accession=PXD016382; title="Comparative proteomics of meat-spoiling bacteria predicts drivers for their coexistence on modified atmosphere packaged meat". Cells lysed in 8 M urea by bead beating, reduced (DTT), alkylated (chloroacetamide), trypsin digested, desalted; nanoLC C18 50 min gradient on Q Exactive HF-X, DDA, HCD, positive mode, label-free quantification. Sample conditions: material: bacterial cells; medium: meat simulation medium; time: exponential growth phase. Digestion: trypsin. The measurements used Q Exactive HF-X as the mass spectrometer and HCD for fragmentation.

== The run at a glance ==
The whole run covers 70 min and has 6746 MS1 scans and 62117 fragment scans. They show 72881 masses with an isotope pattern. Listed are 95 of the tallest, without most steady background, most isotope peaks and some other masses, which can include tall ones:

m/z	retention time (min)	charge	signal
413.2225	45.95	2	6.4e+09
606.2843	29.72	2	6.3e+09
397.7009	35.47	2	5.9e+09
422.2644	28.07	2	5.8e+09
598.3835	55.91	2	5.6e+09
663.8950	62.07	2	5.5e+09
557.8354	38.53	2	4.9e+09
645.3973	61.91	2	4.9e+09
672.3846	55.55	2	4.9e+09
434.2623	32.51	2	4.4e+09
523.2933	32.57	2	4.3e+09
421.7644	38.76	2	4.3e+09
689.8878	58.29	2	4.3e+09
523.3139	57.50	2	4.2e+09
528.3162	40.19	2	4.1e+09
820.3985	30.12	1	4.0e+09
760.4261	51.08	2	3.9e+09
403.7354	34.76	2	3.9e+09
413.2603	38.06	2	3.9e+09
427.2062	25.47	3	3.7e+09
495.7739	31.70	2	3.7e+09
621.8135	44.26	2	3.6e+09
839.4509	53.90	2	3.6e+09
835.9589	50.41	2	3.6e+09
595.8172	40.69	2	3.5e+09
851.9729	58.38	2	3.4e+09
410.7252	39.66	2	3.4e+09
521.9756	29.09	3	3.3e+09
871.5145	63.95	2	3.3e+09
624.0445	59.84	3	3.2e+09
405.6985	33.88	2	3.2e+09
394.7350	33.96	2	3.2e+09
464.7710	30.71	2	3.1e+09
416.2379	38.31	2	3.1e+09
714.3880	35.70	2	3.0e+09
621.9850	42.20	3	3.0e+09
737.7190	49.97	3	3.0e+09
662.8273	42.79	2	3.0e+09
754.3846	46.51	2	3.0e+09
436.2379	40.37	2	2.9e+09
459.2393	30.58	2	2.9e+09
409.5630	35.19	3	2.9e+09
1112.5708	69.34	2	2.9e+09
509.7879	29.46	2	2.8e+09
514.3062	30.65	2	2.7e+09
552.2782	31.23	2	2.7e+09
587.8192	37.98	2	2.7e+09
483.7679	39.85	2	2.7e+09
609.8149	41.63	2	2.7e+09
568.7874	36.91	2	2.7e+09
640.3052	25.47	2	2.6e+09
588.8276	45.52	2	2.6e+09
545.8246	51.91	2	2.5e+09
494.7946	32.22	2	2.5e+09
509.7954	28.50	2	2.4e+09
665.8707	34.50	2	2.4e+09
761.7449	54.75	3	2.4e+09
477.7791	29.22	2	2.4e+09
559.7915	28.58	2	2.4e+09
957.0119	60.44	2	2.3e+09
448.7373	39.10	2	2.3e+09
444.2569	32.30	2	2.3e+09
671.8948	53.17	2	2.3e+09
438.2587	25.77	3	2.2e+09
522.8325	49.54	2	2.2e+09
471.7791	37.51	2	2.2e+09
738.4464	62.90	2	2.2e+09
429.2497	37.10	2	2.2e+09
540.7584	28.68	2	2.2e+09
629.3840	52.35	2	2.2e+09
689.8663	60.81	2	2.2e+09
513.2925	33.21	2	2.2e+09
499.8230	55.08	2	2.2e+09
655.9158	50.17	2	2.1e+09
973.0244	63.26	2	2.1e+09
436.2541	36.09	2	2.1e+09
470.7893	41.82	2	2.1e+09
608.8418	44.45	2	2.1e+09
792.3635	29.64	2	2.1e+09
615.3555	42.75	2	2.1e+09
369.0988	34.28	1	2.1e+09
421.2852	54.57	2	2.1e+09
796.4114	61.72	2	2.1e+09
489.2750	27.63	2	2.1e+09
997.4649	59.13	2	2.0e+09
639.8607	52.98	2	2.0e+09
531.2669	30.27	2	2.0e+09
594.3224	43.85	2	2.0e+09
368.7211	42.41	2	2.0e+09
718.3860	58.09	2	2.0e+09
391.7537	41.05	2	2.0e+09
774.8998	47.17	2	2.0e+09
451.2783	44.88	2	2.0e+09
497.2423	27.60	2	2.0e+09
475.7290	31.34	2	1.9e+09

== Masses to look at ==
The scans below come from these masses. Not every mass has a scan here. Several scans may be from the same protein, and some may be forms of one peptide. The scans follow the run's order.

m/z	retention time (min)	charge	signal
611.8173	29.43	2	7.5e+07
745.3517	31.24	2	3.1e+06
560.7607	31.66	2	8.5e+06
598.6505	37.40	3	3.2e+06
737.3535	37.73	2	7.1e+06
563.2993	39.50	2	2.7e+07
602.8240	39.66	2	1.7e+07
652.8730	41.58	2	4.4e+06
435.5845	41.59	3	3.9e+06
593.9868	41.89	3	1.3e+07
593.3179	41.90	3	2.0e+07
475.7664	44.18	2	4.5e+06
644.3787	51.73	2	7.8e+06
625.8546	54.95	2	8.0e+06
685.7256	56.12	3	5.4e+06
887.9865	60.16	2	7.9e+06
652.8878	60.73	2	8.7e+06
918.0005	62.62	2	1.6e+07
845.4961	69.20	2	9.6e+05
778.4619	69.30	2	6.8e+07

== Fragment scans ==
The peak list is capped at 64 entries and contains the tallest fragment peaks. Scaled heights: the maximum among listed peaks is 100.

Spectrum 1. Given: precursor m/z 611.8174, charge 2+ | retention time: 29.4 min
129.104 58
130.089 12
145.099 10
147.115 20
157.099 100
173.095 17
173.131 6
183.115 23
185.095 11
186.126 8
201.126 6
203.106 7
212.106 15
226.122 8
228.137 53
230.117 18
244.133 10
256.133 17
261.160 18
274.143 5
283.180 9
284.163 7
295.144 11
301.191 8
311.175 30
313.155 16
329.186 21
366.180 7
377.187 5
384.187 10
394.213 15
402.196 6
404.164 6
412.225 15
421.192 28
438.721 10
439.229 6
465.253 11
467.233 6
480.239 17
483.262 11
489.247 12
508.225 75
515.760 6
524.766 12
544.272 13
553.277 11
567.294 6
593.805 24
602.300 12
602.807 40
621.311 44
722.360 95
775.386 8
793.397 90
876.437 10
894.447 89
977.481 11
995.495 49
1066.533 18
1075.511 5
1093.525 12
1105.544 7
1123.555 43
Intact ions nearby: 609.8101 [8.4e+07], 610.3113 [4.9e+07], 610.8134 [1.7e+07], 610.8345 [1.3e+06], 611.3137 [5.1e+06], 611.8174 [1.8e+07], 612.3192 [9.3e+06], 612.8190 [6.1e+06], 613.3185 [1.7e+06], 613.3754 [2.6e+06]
Call: VGATTATLSC[+57.0215]NK (99%)
Peak annotations: {"a2": 129.104, "y1-NH3": 130.089, "int(AT-CO)": 145.099, "y1": 147.115, "b2": 157.099, "int(AT)": 173.095, "int(LS-CO)": 173.131, "int(LS-H2O)": 183.115, "int(TT-H2O)": 185.095, "int(LS)": 201.126, "int(TT)": 203.106, "int(GAT-H2O)": 212.106, "b3": 228.137, "int(GAT)": 230.117, "y2-NH3": 244.133, "int(ATT-H2O)": 256.133, "y2": 261.160, "int(ATT)": 274.143, "a4": 301.191, "b4-H2O": 311.175, "b4": 329.186, "y3-NH3": 404.164, "b5-H2O": 412.225, "y3": 421.192, "y8-H2O++": 438.721, "b6-H2O": 483.262, "y9-H2O++": 489.247, "y4": 508.225, "y10-H2O++": 524.766, "y11-H2O++": 553.277, "p-H2O++": 602.807, "y5": 621.311, "y6": 722.360, "y7-H2O": 775.386, "y7": 793.397, "y8-H2O": 876.437, "y8": 894.447, "y9-H2O": 977.481, "y9": 995.495, "y10": 1066.533, "y11-H2O": 1105.544, "y11": 1123.555}

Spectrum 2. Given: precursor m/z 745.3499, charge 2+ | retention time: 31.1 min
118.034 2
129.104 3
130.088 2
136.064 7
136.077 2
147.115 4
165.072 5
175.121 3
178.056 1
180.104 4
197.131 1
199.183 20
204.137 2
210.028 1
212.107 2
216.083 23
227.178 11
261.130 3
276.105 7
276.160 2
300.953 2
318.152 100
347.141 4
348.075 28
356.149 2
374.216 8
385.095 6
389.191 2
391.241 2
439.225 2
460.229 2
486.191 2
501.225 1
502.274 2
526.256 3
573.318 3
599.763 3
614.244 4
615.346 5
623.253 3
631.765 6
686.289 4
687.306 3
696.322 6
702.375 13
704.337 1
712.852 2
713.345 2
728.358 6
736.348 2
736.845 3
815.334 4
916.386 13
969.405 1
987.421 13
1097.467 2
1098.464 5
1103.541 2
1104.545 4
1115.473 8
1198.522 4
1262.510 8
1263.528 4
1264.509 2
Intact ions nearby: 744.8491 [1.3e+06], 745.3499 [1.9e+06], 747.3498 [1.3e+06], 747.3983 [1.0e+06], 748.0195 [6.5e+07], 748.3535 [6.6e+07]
Call: IIM[+15.9949]QATEC[+57.0215]SYEK as its M+1 isotope (99%)
Peak annotations: {"y1-H2O": 129.104, "y1-NH3": 130.088, "imm Y": 136.077, "y1": 147.115, "a2": 199.183, "b2": 227.178, "y2": 276.160, "int(M[+15.9949]QA)": 347.141, "b3": 374.216, "int(IM[+15.9949]Q)": 389.191, "y3": 439.225, "int(IM[+15.9949]QA)": 460.229, "b4": 502.274, "y4": 526.256, "b5": 573.318, "y10-CH4SO++": 599.763, "y10-NH3++": 623.253, "y10++": 631.765, "y5": 686.289, "p-CH4SO++": 712.852, "p-NH3++": 736.348, "p-NH3++ M+1": 736.845, "y6": 815.334, "y7": 916.386, "y8-H2O": 969.405, "y8": 987.421, "y9-H2O": 1097.467, "y9-NH3": 1098.464, "y9": 1115.473, "y10-CH4SO": 1198.522, "y10": 1262.510}

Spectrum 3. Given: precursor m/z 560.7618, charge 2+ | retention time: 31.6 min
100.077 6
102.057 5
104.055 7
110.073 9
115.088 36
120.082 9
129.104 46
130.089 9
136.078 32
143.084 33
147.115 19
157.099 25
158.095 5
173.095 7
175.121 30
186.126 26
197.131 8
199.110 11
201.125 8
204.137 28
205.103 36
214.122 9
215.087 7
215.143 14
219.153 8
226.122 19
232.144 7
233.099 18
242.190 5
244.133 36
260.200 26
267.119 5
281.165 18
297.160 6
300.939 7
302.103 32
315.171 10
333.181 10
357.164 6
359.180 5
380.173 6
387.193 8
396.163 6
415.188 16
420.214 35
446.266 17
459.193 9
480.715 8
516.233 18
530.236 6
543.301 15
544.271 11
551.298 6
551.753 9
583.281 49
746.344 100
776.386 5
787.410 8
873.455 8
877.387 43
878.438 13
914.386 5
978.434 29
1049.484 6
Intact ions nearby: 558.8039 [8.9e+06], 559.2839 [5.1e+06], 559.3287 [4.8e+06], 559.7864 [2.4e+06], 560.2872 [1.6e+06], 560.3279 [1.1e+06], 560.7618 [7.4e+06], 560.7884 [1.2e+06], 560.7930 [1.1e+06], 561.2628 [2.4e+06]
Call: AATMYYSEGK (99%)
Peak annotations: {"imm E": 102.057, "imm M": 104.055, "a2": 115.088, "y1-H2O": 129.104, "y1-NH3": 130.089, "imm Y": 136.078, "b2": 143.084, "y1": 147.115, "int(AT)": 173.095, "y2-H2O": 186.126, "y2": 204.137, "int(TM-CO)": 205.103, "int(TM-H2O)": 215.087, "b3-H2O": 226.122, "int(TM)": 233.099, "b3": 244.133, "y3-H2O": 315.171, "y3": 333.181, "b4-H2O": 357.164, "int(TMY)": 396.163, "y4": 420.214, "y8-H2O++": 480.715, "y9-H2O++": 516.233, "p-H2O++": 551.753, "y5": 583.281, "y6": 746.344, "y7": 877.387, "y8": 978.434, "y9": 1049.484}

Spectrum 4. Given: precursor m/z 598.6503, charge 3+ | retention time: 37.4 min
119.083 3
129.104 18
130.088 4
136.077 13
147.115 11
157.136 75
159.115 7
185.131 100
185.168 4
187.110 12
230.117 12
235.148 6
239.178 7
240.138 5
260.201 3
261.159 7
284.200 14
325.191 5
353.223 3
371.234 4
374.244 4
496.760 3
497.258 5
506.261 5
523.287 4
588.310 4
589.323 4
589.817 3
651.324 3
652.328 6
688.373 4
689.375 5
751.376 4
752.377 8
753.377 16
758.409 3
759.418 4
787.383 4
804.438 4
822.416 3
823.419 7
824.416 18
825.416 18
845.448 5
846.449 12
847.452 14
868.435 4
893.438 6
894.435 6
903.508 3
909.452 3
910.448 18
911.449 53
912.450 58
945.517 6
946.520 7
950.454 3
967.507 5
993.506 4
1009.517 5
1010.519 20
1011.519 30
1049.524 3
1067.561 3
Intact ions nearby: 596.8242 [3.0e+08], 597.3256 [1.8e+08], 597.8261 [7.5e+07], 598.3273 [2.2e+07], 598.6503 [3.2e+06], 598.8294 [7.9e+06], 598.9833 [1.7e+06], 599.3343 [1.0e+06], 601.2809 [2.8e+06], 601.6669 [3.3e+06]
Call: VYQNLM[+15.9949]VDVKPTNEK (40%)
Peak annotations: {"y1-NH3": 130.088, "imm Y": 136.077, "y1": 147.115, "a2": 235.148, "y5": 588.310, "b11++": 652.328, "b13-NH3++": 751.376, "b14++": 824.416}

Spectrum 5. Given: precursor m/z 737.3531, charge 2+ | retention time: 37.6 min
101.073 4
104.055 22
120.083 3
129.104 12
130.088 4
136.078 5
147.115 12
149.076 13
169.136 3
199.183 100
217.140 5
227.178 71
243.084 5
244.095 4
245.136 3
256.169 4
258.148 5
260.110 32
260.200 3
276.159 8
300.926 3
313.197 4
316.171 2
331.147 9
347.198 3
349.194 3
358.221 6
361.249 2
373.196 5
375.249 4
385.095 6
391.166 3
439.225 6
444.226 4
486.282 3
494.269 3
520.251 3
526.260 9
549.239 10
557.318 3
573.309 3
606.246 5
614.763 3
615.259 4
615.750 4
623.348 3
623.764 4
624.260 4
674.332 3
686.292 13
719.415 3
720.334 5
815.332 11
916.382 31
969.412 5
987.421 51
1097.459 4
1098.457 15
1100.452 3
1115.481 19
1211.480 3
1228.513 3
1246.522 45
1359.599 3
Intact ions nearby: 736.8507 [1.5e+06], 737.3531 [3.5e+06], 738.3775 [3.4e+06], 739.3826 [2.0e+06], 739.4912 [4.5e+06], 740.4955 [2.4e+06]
Call: IIMQATEC[+57.0215]SYEK as its M+1 isotope (99%)
Peak annotations: {"imm Q": 101.073, "imm M": 104.055, "y1-H2O": 129.104, "y1-NH3": 130.088, "imm Y": 136.078, "y1": 147.115, "a2": 199.183, "int(IM-CO)": 217.140, "b2": 227.178, "int(IM)": 245.136, "y2-H2O": 258.148, "int(MQ)": 260.110, "y2": 276.159, "int(MQA)": 331.147, "b3": 358.221, "int(IMQ)": 373.196, "y3": 439.225, "b4": 486.282, "y4": 526.260, "y9-H2O++": 549.239, "b5": 557.318, "y10-H2O++": 614.763, "y10-H2O++ M+1": 615.259, "y10++": 623.764, "y10++ M+1": 624.260, "y5": 686.292, "y6": 815.332, "y7": 916.382, "y8-H2O": 969.412, "y8": 987.421, "y9-NH3": 1098.457, "y9": 1115.481, "y10-H2O": 1228.513, "y10": 1246.522, "y11": 1359.599}

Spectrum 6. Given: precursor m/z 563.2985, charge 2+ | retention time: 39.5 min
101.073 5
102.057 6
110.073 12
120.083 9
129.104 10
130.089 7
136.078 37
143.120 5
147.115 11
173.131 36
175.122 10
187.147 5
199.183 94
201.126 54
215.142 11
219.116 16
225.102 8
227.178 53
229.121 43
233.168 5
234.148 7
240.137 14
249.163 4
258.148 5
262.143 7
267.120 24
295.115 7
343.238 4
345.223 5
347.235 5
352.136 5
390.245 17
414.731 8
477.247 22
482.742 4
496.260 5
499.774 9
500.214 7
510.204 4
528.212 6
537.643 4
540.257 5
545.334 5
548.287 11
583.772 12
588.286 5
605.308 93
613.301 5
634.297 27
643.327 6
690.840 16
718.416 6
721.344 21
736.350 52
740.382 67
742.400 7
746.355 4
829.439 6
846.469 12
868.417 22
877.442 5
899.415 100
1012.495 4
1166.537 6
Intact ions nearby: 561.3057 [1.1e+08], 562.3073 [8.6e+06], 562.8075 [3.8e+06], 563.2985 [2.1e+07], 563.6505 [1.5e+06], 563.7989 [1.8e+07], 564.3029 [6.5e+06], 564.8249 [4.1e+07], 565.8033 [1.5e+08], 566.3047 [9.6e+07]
Call: LIYMGAGTSGR (99%)
Peak annotations: {"imm Y": 136.078, "y1": 175.122, "a2": 199.183, "b2": 227.178, "int(YM-CO)": 267.120, "int(YM)": 295.115, "int(YMG)": 352.136, "b3": 390.245, "y5": 477.247, "y6": 548.287, "y7-NH3": 588.286, "y7": 605.308, "y8": 736.350, "y9": 899.415, "y10": 1012.495}

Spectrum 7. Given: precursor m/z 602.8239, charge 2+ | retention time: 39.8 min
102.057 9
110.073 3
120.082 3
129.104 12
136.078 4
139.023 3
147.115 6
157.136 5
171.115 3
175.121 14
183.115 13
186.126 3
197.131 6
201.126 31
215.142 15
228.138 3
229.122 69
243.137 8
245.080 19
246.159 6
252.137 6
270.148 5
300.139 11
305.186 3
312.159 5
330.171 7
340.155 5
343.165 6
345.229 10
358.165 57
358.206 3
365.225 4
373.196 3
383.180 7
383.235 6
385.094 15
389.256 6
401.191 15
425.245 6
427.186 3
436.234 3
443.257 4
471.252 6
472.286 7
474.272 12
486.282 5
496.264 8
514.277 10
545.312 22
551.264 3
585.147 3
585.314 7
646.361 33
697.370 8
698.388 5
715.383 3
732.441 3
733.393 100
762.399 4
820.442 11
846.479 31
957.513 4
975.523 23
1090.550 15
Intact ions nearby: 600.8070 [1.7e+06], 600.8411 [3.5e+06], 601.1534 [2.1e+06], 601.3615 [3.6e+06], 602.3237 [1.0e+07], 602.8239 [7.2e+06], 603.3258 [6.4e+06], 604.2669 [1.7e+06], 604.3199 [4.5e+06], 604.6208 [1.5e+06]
Call: LDELSTAEVAR as its M+1 isotope (99%)
Peak annotations: {"imm E": 102.057, "int(VA)": 171.115, "y1": 175.121, "a2": 201.126, "int(EL-CO)": 215.142, "b2": 229.122, "int(EL)": 243.137, "int(DE)": 245.080, "y2": 246.159, "a3": 330.171, "b3-H2O": 340.155, "y3": 345.229, "b3": 358.165, "a4": 443.257, "b4": 471.252, "y4": 474.272, "y5": 545.312, "y6": 646.361, "y7-H2O": 715.383, "y7": 733.393, "y8": 846.479, "y9-H2O": 957.513, "y9": 975.523, "y10": 1090.550}

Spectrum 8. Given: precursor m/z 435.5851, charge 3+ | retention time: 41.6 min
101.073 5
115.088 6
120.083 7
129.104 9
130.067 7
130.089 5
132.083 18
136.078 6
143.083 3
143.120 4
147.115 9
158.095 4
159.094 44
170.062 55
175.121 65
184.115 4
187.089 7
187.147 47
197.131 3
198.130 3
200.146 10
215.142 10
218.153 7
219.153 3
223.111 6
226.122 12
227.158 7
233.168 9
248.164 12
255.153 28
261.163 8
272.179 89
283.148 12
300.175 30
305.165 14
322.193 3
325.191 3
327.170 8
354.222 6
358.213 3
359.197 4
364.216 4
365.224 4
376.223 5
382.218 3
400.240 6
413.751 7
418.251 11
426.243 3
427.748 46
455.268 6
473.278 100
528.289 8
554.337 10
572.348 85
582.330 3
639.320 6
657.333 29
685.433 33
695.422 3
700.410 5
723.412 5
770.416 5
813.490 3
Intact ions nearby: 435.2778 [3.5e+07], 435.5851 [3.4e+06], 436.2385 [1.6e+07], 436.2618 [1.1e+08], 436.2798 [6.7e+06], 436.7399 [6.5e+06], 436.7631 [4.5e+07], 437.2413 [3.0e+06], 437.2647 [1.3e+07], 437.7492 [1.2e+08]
Call: AAVSYLTTHLTK (90%)
Peak annotations: {"a2": 115.088, "y1-H2O": 129.104, "y1-NH3": 130.089, "imm Y": 136.078, "b2": 143.083, "y1": 147.115, "y2": 248.164, "y5-NH3": 582.330, "y6": 700.410, "y7": 813.490}
Likely also present: TLEYFAK/2 at m/z 436.24, with b2 215.142, y2 218.153, y3 365.224, y4 528.289, y5 657.333, y6 770.416

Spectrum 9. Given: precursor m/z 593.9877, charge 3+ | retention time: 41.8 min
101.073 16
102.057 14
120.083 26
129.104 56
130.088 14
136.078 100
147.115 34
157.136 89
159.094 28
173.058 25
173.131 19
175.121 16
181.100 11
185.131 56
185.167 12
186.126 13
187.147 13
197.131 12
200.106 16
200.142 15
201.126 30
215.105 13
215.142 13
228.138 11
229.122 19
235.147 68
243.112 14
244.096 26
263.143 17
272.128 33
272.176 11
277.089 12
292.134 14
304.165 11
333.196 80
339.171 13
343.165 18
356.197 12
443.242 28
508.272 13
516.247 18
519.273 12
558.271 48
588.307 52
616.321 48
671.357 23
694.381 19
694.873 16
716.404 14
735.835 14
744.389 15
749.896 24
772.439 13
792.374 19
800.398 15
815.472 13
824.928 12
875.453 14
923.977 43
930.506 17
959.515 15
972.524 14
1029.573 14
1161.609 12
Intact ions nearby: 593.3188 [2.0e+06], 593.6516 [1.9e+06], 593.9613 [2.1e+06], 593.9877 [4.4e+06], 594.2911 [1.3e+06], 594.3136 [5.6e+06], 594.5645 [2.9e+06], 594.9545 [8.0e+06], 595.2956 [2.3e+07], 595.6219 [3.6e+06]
Call: VYQNLMVDVKPTNEK as its M+2 isotope (98%)
Peak annotations: {"imm Q": 101.073, "imm E": 102.057, "y1-H2O": 129.104, "y1-NH3": 130.088, "imm Y": 136.078, "y1": 147.115, "a2": 235.147, "b2": 263.143, "int(QNL)": 356.197, "y5": 588.307, "y12++": 694.381, "b12++": 694.873, "y6": 716.404, "y13-NH3++": 749.896, "y7": 815.472, "y8": 930.506, "y9": 1029.573}

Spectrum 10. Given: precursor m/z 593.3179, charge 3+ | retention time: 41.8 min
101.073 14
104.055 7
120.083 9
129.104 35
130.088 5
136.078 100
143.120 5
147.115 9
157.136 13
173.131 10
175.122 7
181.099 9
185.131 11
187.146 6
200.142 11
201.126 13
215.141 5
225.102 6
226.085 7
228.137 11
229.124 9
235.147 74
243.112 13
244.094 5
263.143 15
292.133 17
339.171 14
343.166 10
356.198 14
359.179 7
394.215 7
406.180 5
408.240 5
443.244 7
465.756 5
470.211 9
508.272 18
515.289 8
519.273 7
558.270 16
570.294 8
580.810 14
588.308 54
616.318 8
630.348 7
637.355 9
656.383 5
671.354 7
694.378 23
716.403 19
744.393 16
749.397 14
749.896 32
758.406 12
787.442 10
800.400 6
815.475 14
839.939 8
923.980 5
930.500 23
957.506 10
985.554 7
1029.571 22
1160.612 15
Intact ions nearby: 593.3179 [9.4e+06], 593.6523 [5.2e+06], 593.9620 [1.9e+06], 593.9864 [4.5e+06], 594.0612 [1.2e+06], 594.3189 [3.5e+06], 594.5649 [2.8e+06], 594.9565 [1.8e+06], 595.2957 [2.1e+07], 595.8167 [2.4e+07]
Call: VYQNLMVDVKPTNEK (99%)
Peak annotations: {"imm Q": 101.073, "imm M": 104.055, "y1-H2O": 129.104, "y1-NH3": 130.088, "imm Y": 136.078, "y1": 147.115, "int(NL-CO)": 200.142, "int(NE-H2O)": 226.085, "int(NL)": 228.137, "a2": 235.147, "int(QN)": 243.112, "int(NE)": 244.094, "b2": 263.143, "int(YQ)": 292.133, "int(QNL)": 356.198, "int(NLM)": 359.179, "int(YQN)": 406.180, "y7++": 408.240, "y8++": 465.756, "y9++": 515.289, "y5-H2O": 570.294, "y10++": 580.810, "y5": 588.308, "y11++": 637.355, "y12++": 694.378, "y6": 716.403, "y13-H2O++": 749.397, "y13-NH3++": 749.896, "y13++": 758.406, "y7": 815.475, "y14++": 839.939, "y8": 930.500, "y9": 1029.571, "y10": 1160.612}

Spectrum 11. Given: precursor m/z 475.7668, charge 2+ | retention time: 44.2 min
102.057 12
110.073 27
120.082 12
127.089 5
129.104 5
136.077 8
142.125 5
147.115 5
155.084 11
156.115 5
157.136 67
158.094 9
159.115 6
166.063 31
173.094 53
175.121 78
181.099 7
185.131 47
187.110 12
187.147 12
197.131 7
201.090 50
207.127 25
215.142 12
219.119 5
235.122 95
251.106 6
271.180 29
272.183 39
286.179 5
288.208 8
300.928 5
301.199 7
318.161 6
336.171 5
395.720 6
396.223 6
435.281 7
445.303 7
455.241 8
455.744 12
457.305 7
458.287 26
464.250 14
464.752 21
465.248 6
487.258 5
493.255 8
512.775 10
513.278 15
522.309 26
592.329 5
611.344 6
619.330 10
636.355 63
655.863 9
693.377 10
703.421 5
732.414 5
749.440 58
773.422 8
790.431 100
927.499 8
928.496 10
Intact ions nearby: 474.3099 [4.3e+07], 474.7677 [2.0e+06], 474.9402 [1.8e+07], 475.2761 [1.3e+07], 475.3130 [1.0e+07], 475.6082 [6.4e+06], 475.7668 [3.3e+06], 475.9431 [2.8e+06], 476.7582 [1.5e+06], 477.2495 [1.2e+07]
Call: AEINSFIR as its M+1 isotope (90%)
Peak annotations: {"imm E": 102.057, "imm F": 120.082, "y1-NH3": 158.094, "a2": 173.094, "y1": 175.121, "b2": 201.090, "y2-NH3": 271.180, "a3": 286.179, "y2": 288.208, "y3": 435.281, "y4": 522.309, "y5-NH3": 619.330, "y5": 636.355, "y6-NH3": 732.414, "y6": 749.440}

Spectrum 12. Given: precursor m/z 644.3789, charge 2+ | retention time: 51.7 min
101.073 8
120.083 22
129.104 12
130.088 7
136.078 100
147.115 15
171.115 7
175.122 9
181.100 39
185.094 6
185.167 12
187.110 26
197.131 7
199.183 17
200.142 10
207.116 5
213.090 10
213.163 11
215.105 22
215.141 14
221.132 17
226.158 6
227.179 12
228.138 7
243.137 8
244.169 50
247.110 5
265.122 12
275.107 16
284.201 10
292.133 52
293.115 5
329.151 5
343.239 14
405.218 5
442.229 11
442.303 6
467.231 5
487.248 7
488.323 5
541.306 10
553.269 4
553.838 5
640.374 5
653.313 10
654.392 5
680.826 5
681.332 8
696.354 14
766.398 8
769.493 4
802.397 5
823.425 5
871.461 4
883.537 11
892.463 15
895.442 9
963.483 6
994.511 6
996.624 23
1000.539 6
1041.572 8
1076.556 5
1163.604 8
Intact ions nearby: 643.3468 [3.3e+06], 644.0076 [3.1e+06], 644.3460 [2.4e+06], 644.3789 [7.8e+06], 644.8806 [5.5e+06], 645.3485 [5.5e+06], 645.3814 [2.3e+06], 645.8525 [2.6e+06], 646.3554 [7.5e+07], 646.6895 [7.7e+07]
Call: YQLNDVIVVPK (99%)
Peak annotations: {"imm Q": 101.073, "y1-H2O": 129.104, "y1-NH3": 130.088, "imm Y": 136.078, "y1": 147.115, "y2-H2O": 226.158, "y2": 244.169, "b2-NH3": 275.107, "b2": 292.133, "int(NDV)": 329.151, "y3": 343.239, "b3": 405.218, "y10-H2O++": 553.838, "y7": 769.493, "y8": 883.537, "y9": 996.624}
Likely also present: EYVELWYER/2 at m/z 643.82, with y1 175.122, b2 293.115, y3 467.231, y4 653.313, y5 766.398, y6 895.442, y7 994.511

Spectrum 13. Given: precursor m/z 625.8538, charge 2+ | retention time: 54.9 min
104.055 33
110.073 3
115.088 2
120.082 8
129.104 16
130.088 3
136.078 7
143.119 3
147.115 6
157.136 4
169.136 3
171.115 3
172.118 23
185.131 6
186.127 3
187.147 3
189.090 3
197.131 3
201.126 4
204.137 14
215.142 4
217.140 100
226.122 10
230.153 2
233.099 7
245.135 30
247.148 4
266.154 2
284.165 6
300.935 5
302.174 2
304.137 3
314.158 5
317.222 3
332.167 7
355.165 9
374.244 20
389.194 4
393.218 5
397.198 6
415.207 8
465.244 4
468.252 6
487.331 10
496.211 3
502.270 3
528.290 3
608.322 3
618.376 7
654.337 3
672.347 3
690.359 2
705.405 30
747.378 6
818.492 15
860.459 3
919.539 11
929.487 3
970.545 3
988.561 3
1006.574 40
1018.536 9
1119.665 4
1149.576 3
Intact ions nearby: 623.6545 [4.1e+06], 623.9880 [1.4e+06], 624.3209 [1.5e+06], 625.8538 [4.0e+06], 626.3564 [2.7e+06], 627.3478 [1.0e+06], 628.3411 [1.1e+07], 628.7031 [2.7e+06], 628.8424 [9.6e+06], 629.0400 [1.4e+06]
Call: MLSTISMIGIGK (99%)
Peak annotations: {"imm M": 104.055, "y1-H2O": 129.104, "y1-NH3": 130.088, "int(IG-CO)": 143.119, "y1": 147.115, "int(IG)": 171.115, "y2-H2O": 186.127, "int(TI-CO)": 187.147, "int(ST)": 189.090, "int(TI-H2O)": 197.131, "int(LS)": 201.126, "y2": 204.137, "int(TI)": 215.142, "a2": 217.140, "b2": 245.135, "int(LST-H2O)": 284.165, "int(LST)": 302.174, "b3-H2O": 314.158, "y3": 317.222, "b3": 332.167, "y4": 374.244, "int(SMIG)": 389.194, "b4-H2O": 415.207, "y5": 487.331, "b5-H2O": 528.290, "y6": 618.376, "y7": 705.405, "y8": 818.492, "y9": 919.539, "y10-H2O": 988.561, "y10": 1006.574, "y11": 1119.665}

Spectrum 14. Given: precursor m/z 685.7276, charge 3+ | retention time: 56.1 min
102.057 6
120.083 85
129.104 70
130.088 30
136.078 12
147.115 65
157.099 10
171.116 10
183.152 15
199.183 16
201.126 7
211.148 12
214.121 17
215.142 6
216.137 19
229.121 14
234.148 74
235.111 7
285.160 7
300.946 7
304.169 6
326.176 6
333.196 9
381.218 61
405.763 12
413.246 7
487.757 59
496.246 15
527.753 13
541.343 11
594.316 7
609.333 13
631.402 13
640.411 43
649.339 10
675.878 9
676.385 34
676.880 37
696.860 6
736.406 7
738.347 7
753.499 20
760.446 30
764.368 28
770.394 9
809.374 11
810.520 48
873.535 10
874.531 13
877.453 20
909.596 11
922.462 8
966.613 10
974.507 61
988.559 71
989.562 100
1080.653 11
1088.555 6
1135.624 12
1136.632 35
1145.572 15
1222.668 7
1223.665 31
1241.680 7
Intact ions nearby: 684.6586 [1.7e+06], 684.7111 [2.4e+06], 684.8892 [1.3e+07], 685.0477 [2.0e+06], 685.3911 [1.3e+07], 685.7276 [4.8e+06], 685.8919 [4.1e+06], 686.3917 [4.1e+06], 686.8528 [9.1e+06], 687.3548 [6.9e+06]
Call: KVELAVIGVGNPLDNTTWK as its M+1 isotope (99%)
Peak annotations: {"imm E": 102.057, "y1-H2O": 129.104, "y1-NH3": 130.088, "y1": 147.115, "b2-NH3": 211.148, "int(GVG)": 214.121, "int(PLD)": 326.176, "y2": 333.196, "b8++": 405.763, "int(VELA)": 413.246, "y8++": 487.757, "b5": 541.343, "b6": 640.411, "y5": 649.339, "b7": 753.499, "y6": 764.368, "b8": 810.520, "y7": 877.453, "b9": 909.596, "b10": 966.613, "y8": 974.507, "b11": 1080.653, "y9": 1088.555, "y10": 1145.572}

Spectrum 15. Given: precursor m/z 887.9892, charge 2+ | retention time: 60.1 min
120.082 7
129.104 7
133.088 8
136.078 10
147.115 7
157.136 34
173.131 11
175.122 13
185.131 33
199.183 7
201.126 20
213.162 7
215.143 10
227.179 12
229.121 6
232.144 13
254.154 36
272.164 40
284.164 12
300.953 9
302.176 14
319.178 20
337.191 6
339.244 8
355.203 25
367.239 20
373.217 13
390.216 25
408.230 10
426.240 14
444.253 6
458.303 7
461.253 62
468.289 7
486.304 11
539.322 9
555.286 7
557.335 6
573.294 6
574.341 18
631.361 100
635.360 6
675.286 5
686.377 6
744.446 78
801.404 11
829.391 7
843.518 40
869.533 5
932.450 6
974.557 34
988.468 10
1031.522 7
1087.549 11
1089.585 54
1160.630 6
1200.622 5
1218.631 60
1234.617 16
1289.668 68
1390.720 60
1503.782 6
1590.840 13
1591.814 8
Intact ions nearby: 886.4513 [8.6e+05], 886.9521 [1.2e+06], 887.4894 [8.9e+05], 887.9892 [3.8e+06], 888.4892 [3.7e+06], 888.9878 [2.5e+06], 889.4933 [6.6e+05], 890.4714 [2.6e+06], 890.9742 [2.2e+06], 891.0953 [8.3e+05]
Call: AISLTAEDMVIGIAASGR (99%)
Peak annotations: {"a2": 157.136, "int(IS-CO)": 173.131, "y1": 175.122, "b2": 185.131, "int(IS)": 201.126, "int(VI)": 213.162, "int(LT)": 215.143, "y2": 232.144, "b3-H2O": 254.154, "b3": 272.164, "int(SLT-H2O)": 284.164, "int(SLT)": 302.176, "y3": 319.178, "b4-H2O": 367.239, "y4": 390.216, "a5": 458.303, "y5": 461.253, "b5-H2O": 468.289, "b5": 486.304, "b6-H2O": 539.322, "b6": 557.335, "y6": 574.341, "y7": 631.361, "b7": 686.377, "y8": 744.446, "b8": 801.404, "y9": 843.518, "b9": 932.450, "y10": 974.557, "b10": 1031.522, "y11": 1089.585, "y12-H2O": 1200.622, "y12": 1218.631, "y13": 1289.668, "y14": 1390.720, "y16": 1590.840}

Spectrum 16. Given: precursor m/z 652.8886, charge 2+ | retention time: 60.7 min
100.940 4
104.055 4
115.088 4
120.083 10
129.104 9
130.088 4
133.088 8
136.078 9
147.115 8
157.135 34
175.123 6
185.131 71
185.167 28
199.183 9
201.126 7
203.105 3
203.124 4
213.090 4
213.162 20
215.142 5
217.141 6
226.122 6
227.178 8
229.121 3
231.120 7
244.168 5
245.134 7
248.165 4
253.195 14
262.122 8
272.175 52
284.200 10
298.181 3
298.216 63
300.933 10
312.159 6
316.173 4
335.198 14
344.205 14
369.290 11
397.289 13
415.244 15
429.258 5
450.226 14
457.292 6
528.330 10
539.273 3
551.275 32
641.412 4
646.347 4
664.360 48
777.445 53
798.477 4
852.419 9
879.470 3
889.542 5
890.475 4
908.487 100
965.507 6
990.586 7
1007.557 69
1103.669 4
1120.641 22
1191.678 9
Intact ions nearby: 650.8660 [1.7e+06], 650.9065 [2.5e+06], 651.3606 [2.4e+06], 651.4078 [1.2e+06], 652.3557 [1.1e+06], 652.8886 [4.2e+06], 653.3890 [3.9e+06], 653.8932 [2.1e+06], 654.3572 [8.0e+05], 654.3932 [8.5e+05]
Call: LAIVMILTDSTK (99%)
Peak annotations: {"imm M": 104.055, "y1-H2O": 129.104, "y1-NH3": 130.088, "y1": 147.115, "a2": 157.135, "b2": 185.131, "int(IV-CO)": 185.167, "int(IL-CO)": 199.183, "int(VM-CO)": 203.124, "int(IV)": 213.162, "int(LT)": 215.142, "int(MI-CO)": 217.141, "int(IL)": 227.178, "int(VM)": 231.120, "int(MI)": 245.134, "y2": 248.165, "int(AIV)": 284.200, "b3": 298.216, "y3": 335.198, "int(IVM)": 344.205, "a4": 369.290, "b4": 397.289, "int(AIVM)": 415.244, "y4": 450.226, "int(IVMI)": 457.292, "b5": 528.330, "y5": 551.275, "b6": 641.412, "y6-H2O": 646.347, "y6": 664.360, "y7": 777.445, "y8-H2O": 890.475, "y8": 908.487, "y9": 1007.557, "y10": 1120.641, "y11": 1191.678}

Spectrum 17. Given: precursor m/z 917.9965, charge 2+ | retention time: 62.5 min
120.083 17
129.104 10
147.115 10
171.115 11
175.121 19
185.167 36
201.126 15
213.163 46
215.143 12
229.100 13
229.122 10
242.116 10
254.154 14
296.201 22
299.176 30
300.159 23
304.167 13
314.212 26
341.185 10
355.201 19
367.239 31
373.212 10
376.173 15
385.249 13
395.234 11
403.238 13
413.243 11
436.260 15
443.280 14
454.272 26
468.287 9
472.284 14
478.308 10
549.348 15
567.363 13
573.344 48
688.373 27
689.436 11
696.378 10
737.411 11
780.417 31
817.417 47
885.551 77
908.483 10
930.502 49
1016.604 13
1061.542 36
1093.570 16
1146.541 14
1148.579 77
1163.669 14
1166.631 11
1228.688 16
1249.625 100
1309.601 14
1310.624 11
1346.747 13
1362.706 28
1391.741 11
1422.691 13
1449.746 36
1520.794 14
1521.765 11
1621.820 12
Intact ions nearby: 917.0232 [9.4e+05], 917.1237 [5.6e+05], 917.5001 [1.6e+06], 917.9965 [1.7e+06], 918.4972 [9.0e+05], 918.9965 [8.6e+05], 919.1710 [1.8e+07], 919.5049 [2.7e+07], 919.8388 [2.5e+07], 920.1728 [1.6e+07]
Call: VLTASLTSMIEDGLVER as its M+1 isotope (99%)
Peak annotations: {"int(GL)": 171.115, "y1": 175.121, "a2": 185.167, "int(SL)": 201.126, "b2": 213.163, "int(LT)": 215.143, "int(VE)": 229.122, "b3-H2O": 296.201, "y2": 304.167, "b3": 314.212, "b4-H2O": 367.239, "int(LTAS)": 373.212, "b4": 385.249, "y3": 403.238, "b5-H2O": 454.272, "b5": 472.284, "b6-H2O": 567.363, "y5": 573.344, "y6": 688.373, "y7": 817.417, "y8": 930.502, "y9": 1061.542, "y10": 1148.579, "y11": 1249.625, "y12": 1362.706, "y13": 1449.746, "y14": 1520.794, "y15": 1621.820}

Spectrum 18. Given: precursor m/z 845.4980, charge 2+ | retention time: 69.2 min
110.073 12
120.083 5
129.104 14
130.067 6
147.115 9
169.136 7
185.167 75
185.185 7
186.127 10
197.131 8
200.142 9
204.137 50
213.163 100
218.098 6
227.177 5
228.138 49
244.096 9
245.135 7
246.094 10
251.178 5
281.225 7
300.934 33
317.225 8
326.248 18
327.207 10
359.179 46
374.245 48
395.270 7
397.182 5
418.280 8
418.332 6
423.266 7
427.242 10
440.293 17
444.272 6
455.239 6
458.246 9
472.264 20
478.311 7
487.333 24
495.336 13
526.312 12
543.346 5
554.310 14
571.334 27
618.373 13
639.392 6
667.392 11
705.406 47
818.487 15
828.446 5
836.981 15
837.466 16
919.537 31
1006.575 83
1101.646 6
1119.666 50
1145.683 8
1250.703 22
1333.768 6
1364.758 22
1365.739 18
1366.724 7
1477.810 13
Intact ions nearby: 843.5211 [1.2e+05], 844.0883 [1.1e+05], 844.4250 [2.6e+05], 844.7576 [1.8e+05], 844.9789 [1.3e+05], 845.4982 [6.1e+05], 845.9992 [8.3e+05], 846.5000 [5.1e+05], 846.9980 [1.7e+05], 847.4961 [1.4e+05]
Against scan 13, this peptide measures about 439.29 Da heavier. The peaks in common include scan 13's y4, y5, y6, y7, y8, y9, y10 and y11.
Call: LVLNMLSTISMIGIGK (99%)
Peak annotations: {"y1-H2O": 129.104, "y1": 147.115, "a2": 185.167, "y2-H2O": 186.127, "int(LN-CO)": 200.142, "y2": 204.137, "b2": 213.163, "int(NM-CO)": 218.098, "int(LN)": 228.138, "int(ML)": 245.135, "int(NM)": 246.094, "y3": 317.225, "b3": 326.248, "int(VLN)": 327.207, "int(LNM)": 359.179, "y4": 374.245, "b4-NH3": 423.266, "b4": 440.293, "int(VLNM)": 458.246, "int(LNML)": 472.264, "y5": 487.333, "b5-NH3": 554.310, "b5": 571.334, "y6": 618.373, "b6-NH3": 667.392, "y7": 705.406, "y8": 818.487, "p-NH3++": 836.981, "y9": 919.537, "y10": 1006.575, "y11-H2O": 1101.646, "y11": 1119.666, "y12": 1250.703, "y13": 1364.758}

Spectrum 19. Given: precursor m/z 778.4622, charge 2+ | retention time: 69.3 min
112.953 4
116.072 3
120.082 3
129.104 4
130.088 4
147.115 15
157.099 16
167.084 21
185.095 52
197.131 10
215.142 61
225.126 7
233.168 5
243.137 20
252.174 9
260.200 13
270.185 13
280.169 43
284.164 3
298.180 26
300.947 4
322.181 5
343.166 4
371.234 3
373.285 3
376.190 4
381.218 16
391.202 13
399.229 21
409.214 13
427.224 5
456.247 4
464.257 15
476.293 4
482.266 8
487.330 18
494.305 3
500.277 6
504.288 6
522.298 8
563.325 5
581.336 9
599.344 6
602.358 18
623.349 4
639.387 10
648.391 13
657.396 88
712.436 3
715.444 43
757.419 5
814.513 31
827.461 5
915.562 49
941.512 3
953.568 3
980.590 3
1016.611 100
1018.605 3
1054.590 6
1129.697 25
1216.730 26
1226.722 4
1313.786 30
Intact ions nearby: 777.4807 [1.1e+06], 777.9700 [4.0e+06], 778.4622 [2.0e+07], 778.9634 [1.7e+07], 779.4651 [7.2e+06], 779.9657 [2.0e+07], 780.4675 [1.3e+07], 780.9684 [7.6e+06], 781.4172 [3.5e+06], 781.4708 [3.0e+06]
Call: ELPSITTVIDNIIK (99%)
Peak annotations: {"y1-H2O": 129.104, "y1-NH3": 130.088, "y1": 147.115, "int(PS-CO)": 157.099, "int(PS-H2O)": 167.084, "int(PS)": 185.095, "a2": 215.142, "b2-H2O": 225.126, "b2": 243.137, "y2": 260.200, "int(LPS-H2O)": 280.169, "int(LPS)": 298.180, "b3-H2O": 322.181, "int(IDN)": 343.166, "y3": 373.285, "a4": 399.229, "b4-H2O": 409.214, "b4": 427.224, "int(IDNI)": 456.247, "y4": 487.330, "int(PSITT)": 500.277, "b5-H2O": 522.298, "int(PSITTV)": 599.344, "y5": 602.358, "b6-H2O": 623.349, "y12-H2O++": 648.391, "y12++": 657.396, "y6": 715.444, "y7": 814.513, "y8": 915.562, "y9": 1016.611, "y10": 1129.697, "y11": 1216.730, "y12": 1313.786}

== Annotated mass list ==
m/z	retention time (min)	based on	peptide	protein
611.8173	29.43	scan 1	VGATTATLSC[+57.0215]NK	murQ
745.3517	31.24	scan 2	IIM[+15.9949]QATEC[+57.0215]SYEK as its M+1 isotope	murQ
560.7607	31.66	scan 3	AATMYYSEGK	Sugar-binding protein (A0A2R7ZVK7)
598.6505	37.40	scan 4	VYQNLM[+15.9949]VDVKPTNEK (only a guess)	murQ, if the peptide is right
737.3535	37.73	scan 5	IIMQATEC[+57.0215]SYEK as its M+1 isotope	murQ
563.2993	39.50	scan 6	LIYMGAGTSGR	murQ
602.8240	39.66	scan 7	LDELSTAEVAR as its M+1 isotope	murQ
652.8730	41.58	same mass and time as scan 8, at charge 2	AAVSYLTTHLTK	Sugar-binding protein (A0A2R7ZVK7)
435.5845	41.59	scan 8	AAVSYLTTHLTK	Sugar-binding protein (A0A2R7ZVK7)
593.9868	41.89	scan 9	VYQNLMVDVKPTNEK as its M+2 isotope	murQ
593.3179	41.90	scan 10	VYQNLMVDVKPTNEK	murQ
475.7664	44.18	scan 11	AEINSFIR as its M+1 isotope	-
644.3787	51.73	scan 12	YQLNDVIVVPK	Sugar-binding protein (A0A2R7ZVK7)
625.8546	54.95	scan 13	MLSTISMIGIGK	murQ
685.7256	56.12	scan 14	KVELAVIGVGNPLDNTTWK as its M+1 isotope	Sugar-binding protein (A0A2R7ZVK7)
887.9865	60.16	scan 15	AISLTAEDMVIGIAASGR	murQ
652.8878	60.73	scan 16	LAIVMILTDSTK	murQ
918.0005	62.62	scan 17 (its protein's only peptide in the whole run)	VLTASLTSMIEDGLVER as its M+1 isotope	Transcriptional regulator (A0A2R8A2V3) (rests on one peptide)
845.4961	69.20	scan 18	LVLNMLSTISMIGIGK	murQ
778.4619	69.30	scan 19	ELPSITTVIDNIIK	murQ

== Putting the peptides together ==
- Scans 1, 2, 5, 6, 7, 9, 10, 13, 15, 16, 18 and 19: 10 peptides of N-acetylmuramic acid 6-phosphate etherase (murQ, A0A2R8A2Z4). These scans cover residues 18-28, 44-57, 65-75, 126-143, 157-168, 203-233, 241-252 and 266-277 of its 295 residues. Scan 4 may belong here too.
- Scans 3, 8, 12 and 14: 4 peptides of Sugar-binding protein (CKN69_08870, A0A2R7ZVK7). These scans cover residues 13-22, 73-83, 99-110 and 203-221 of its 313 residues.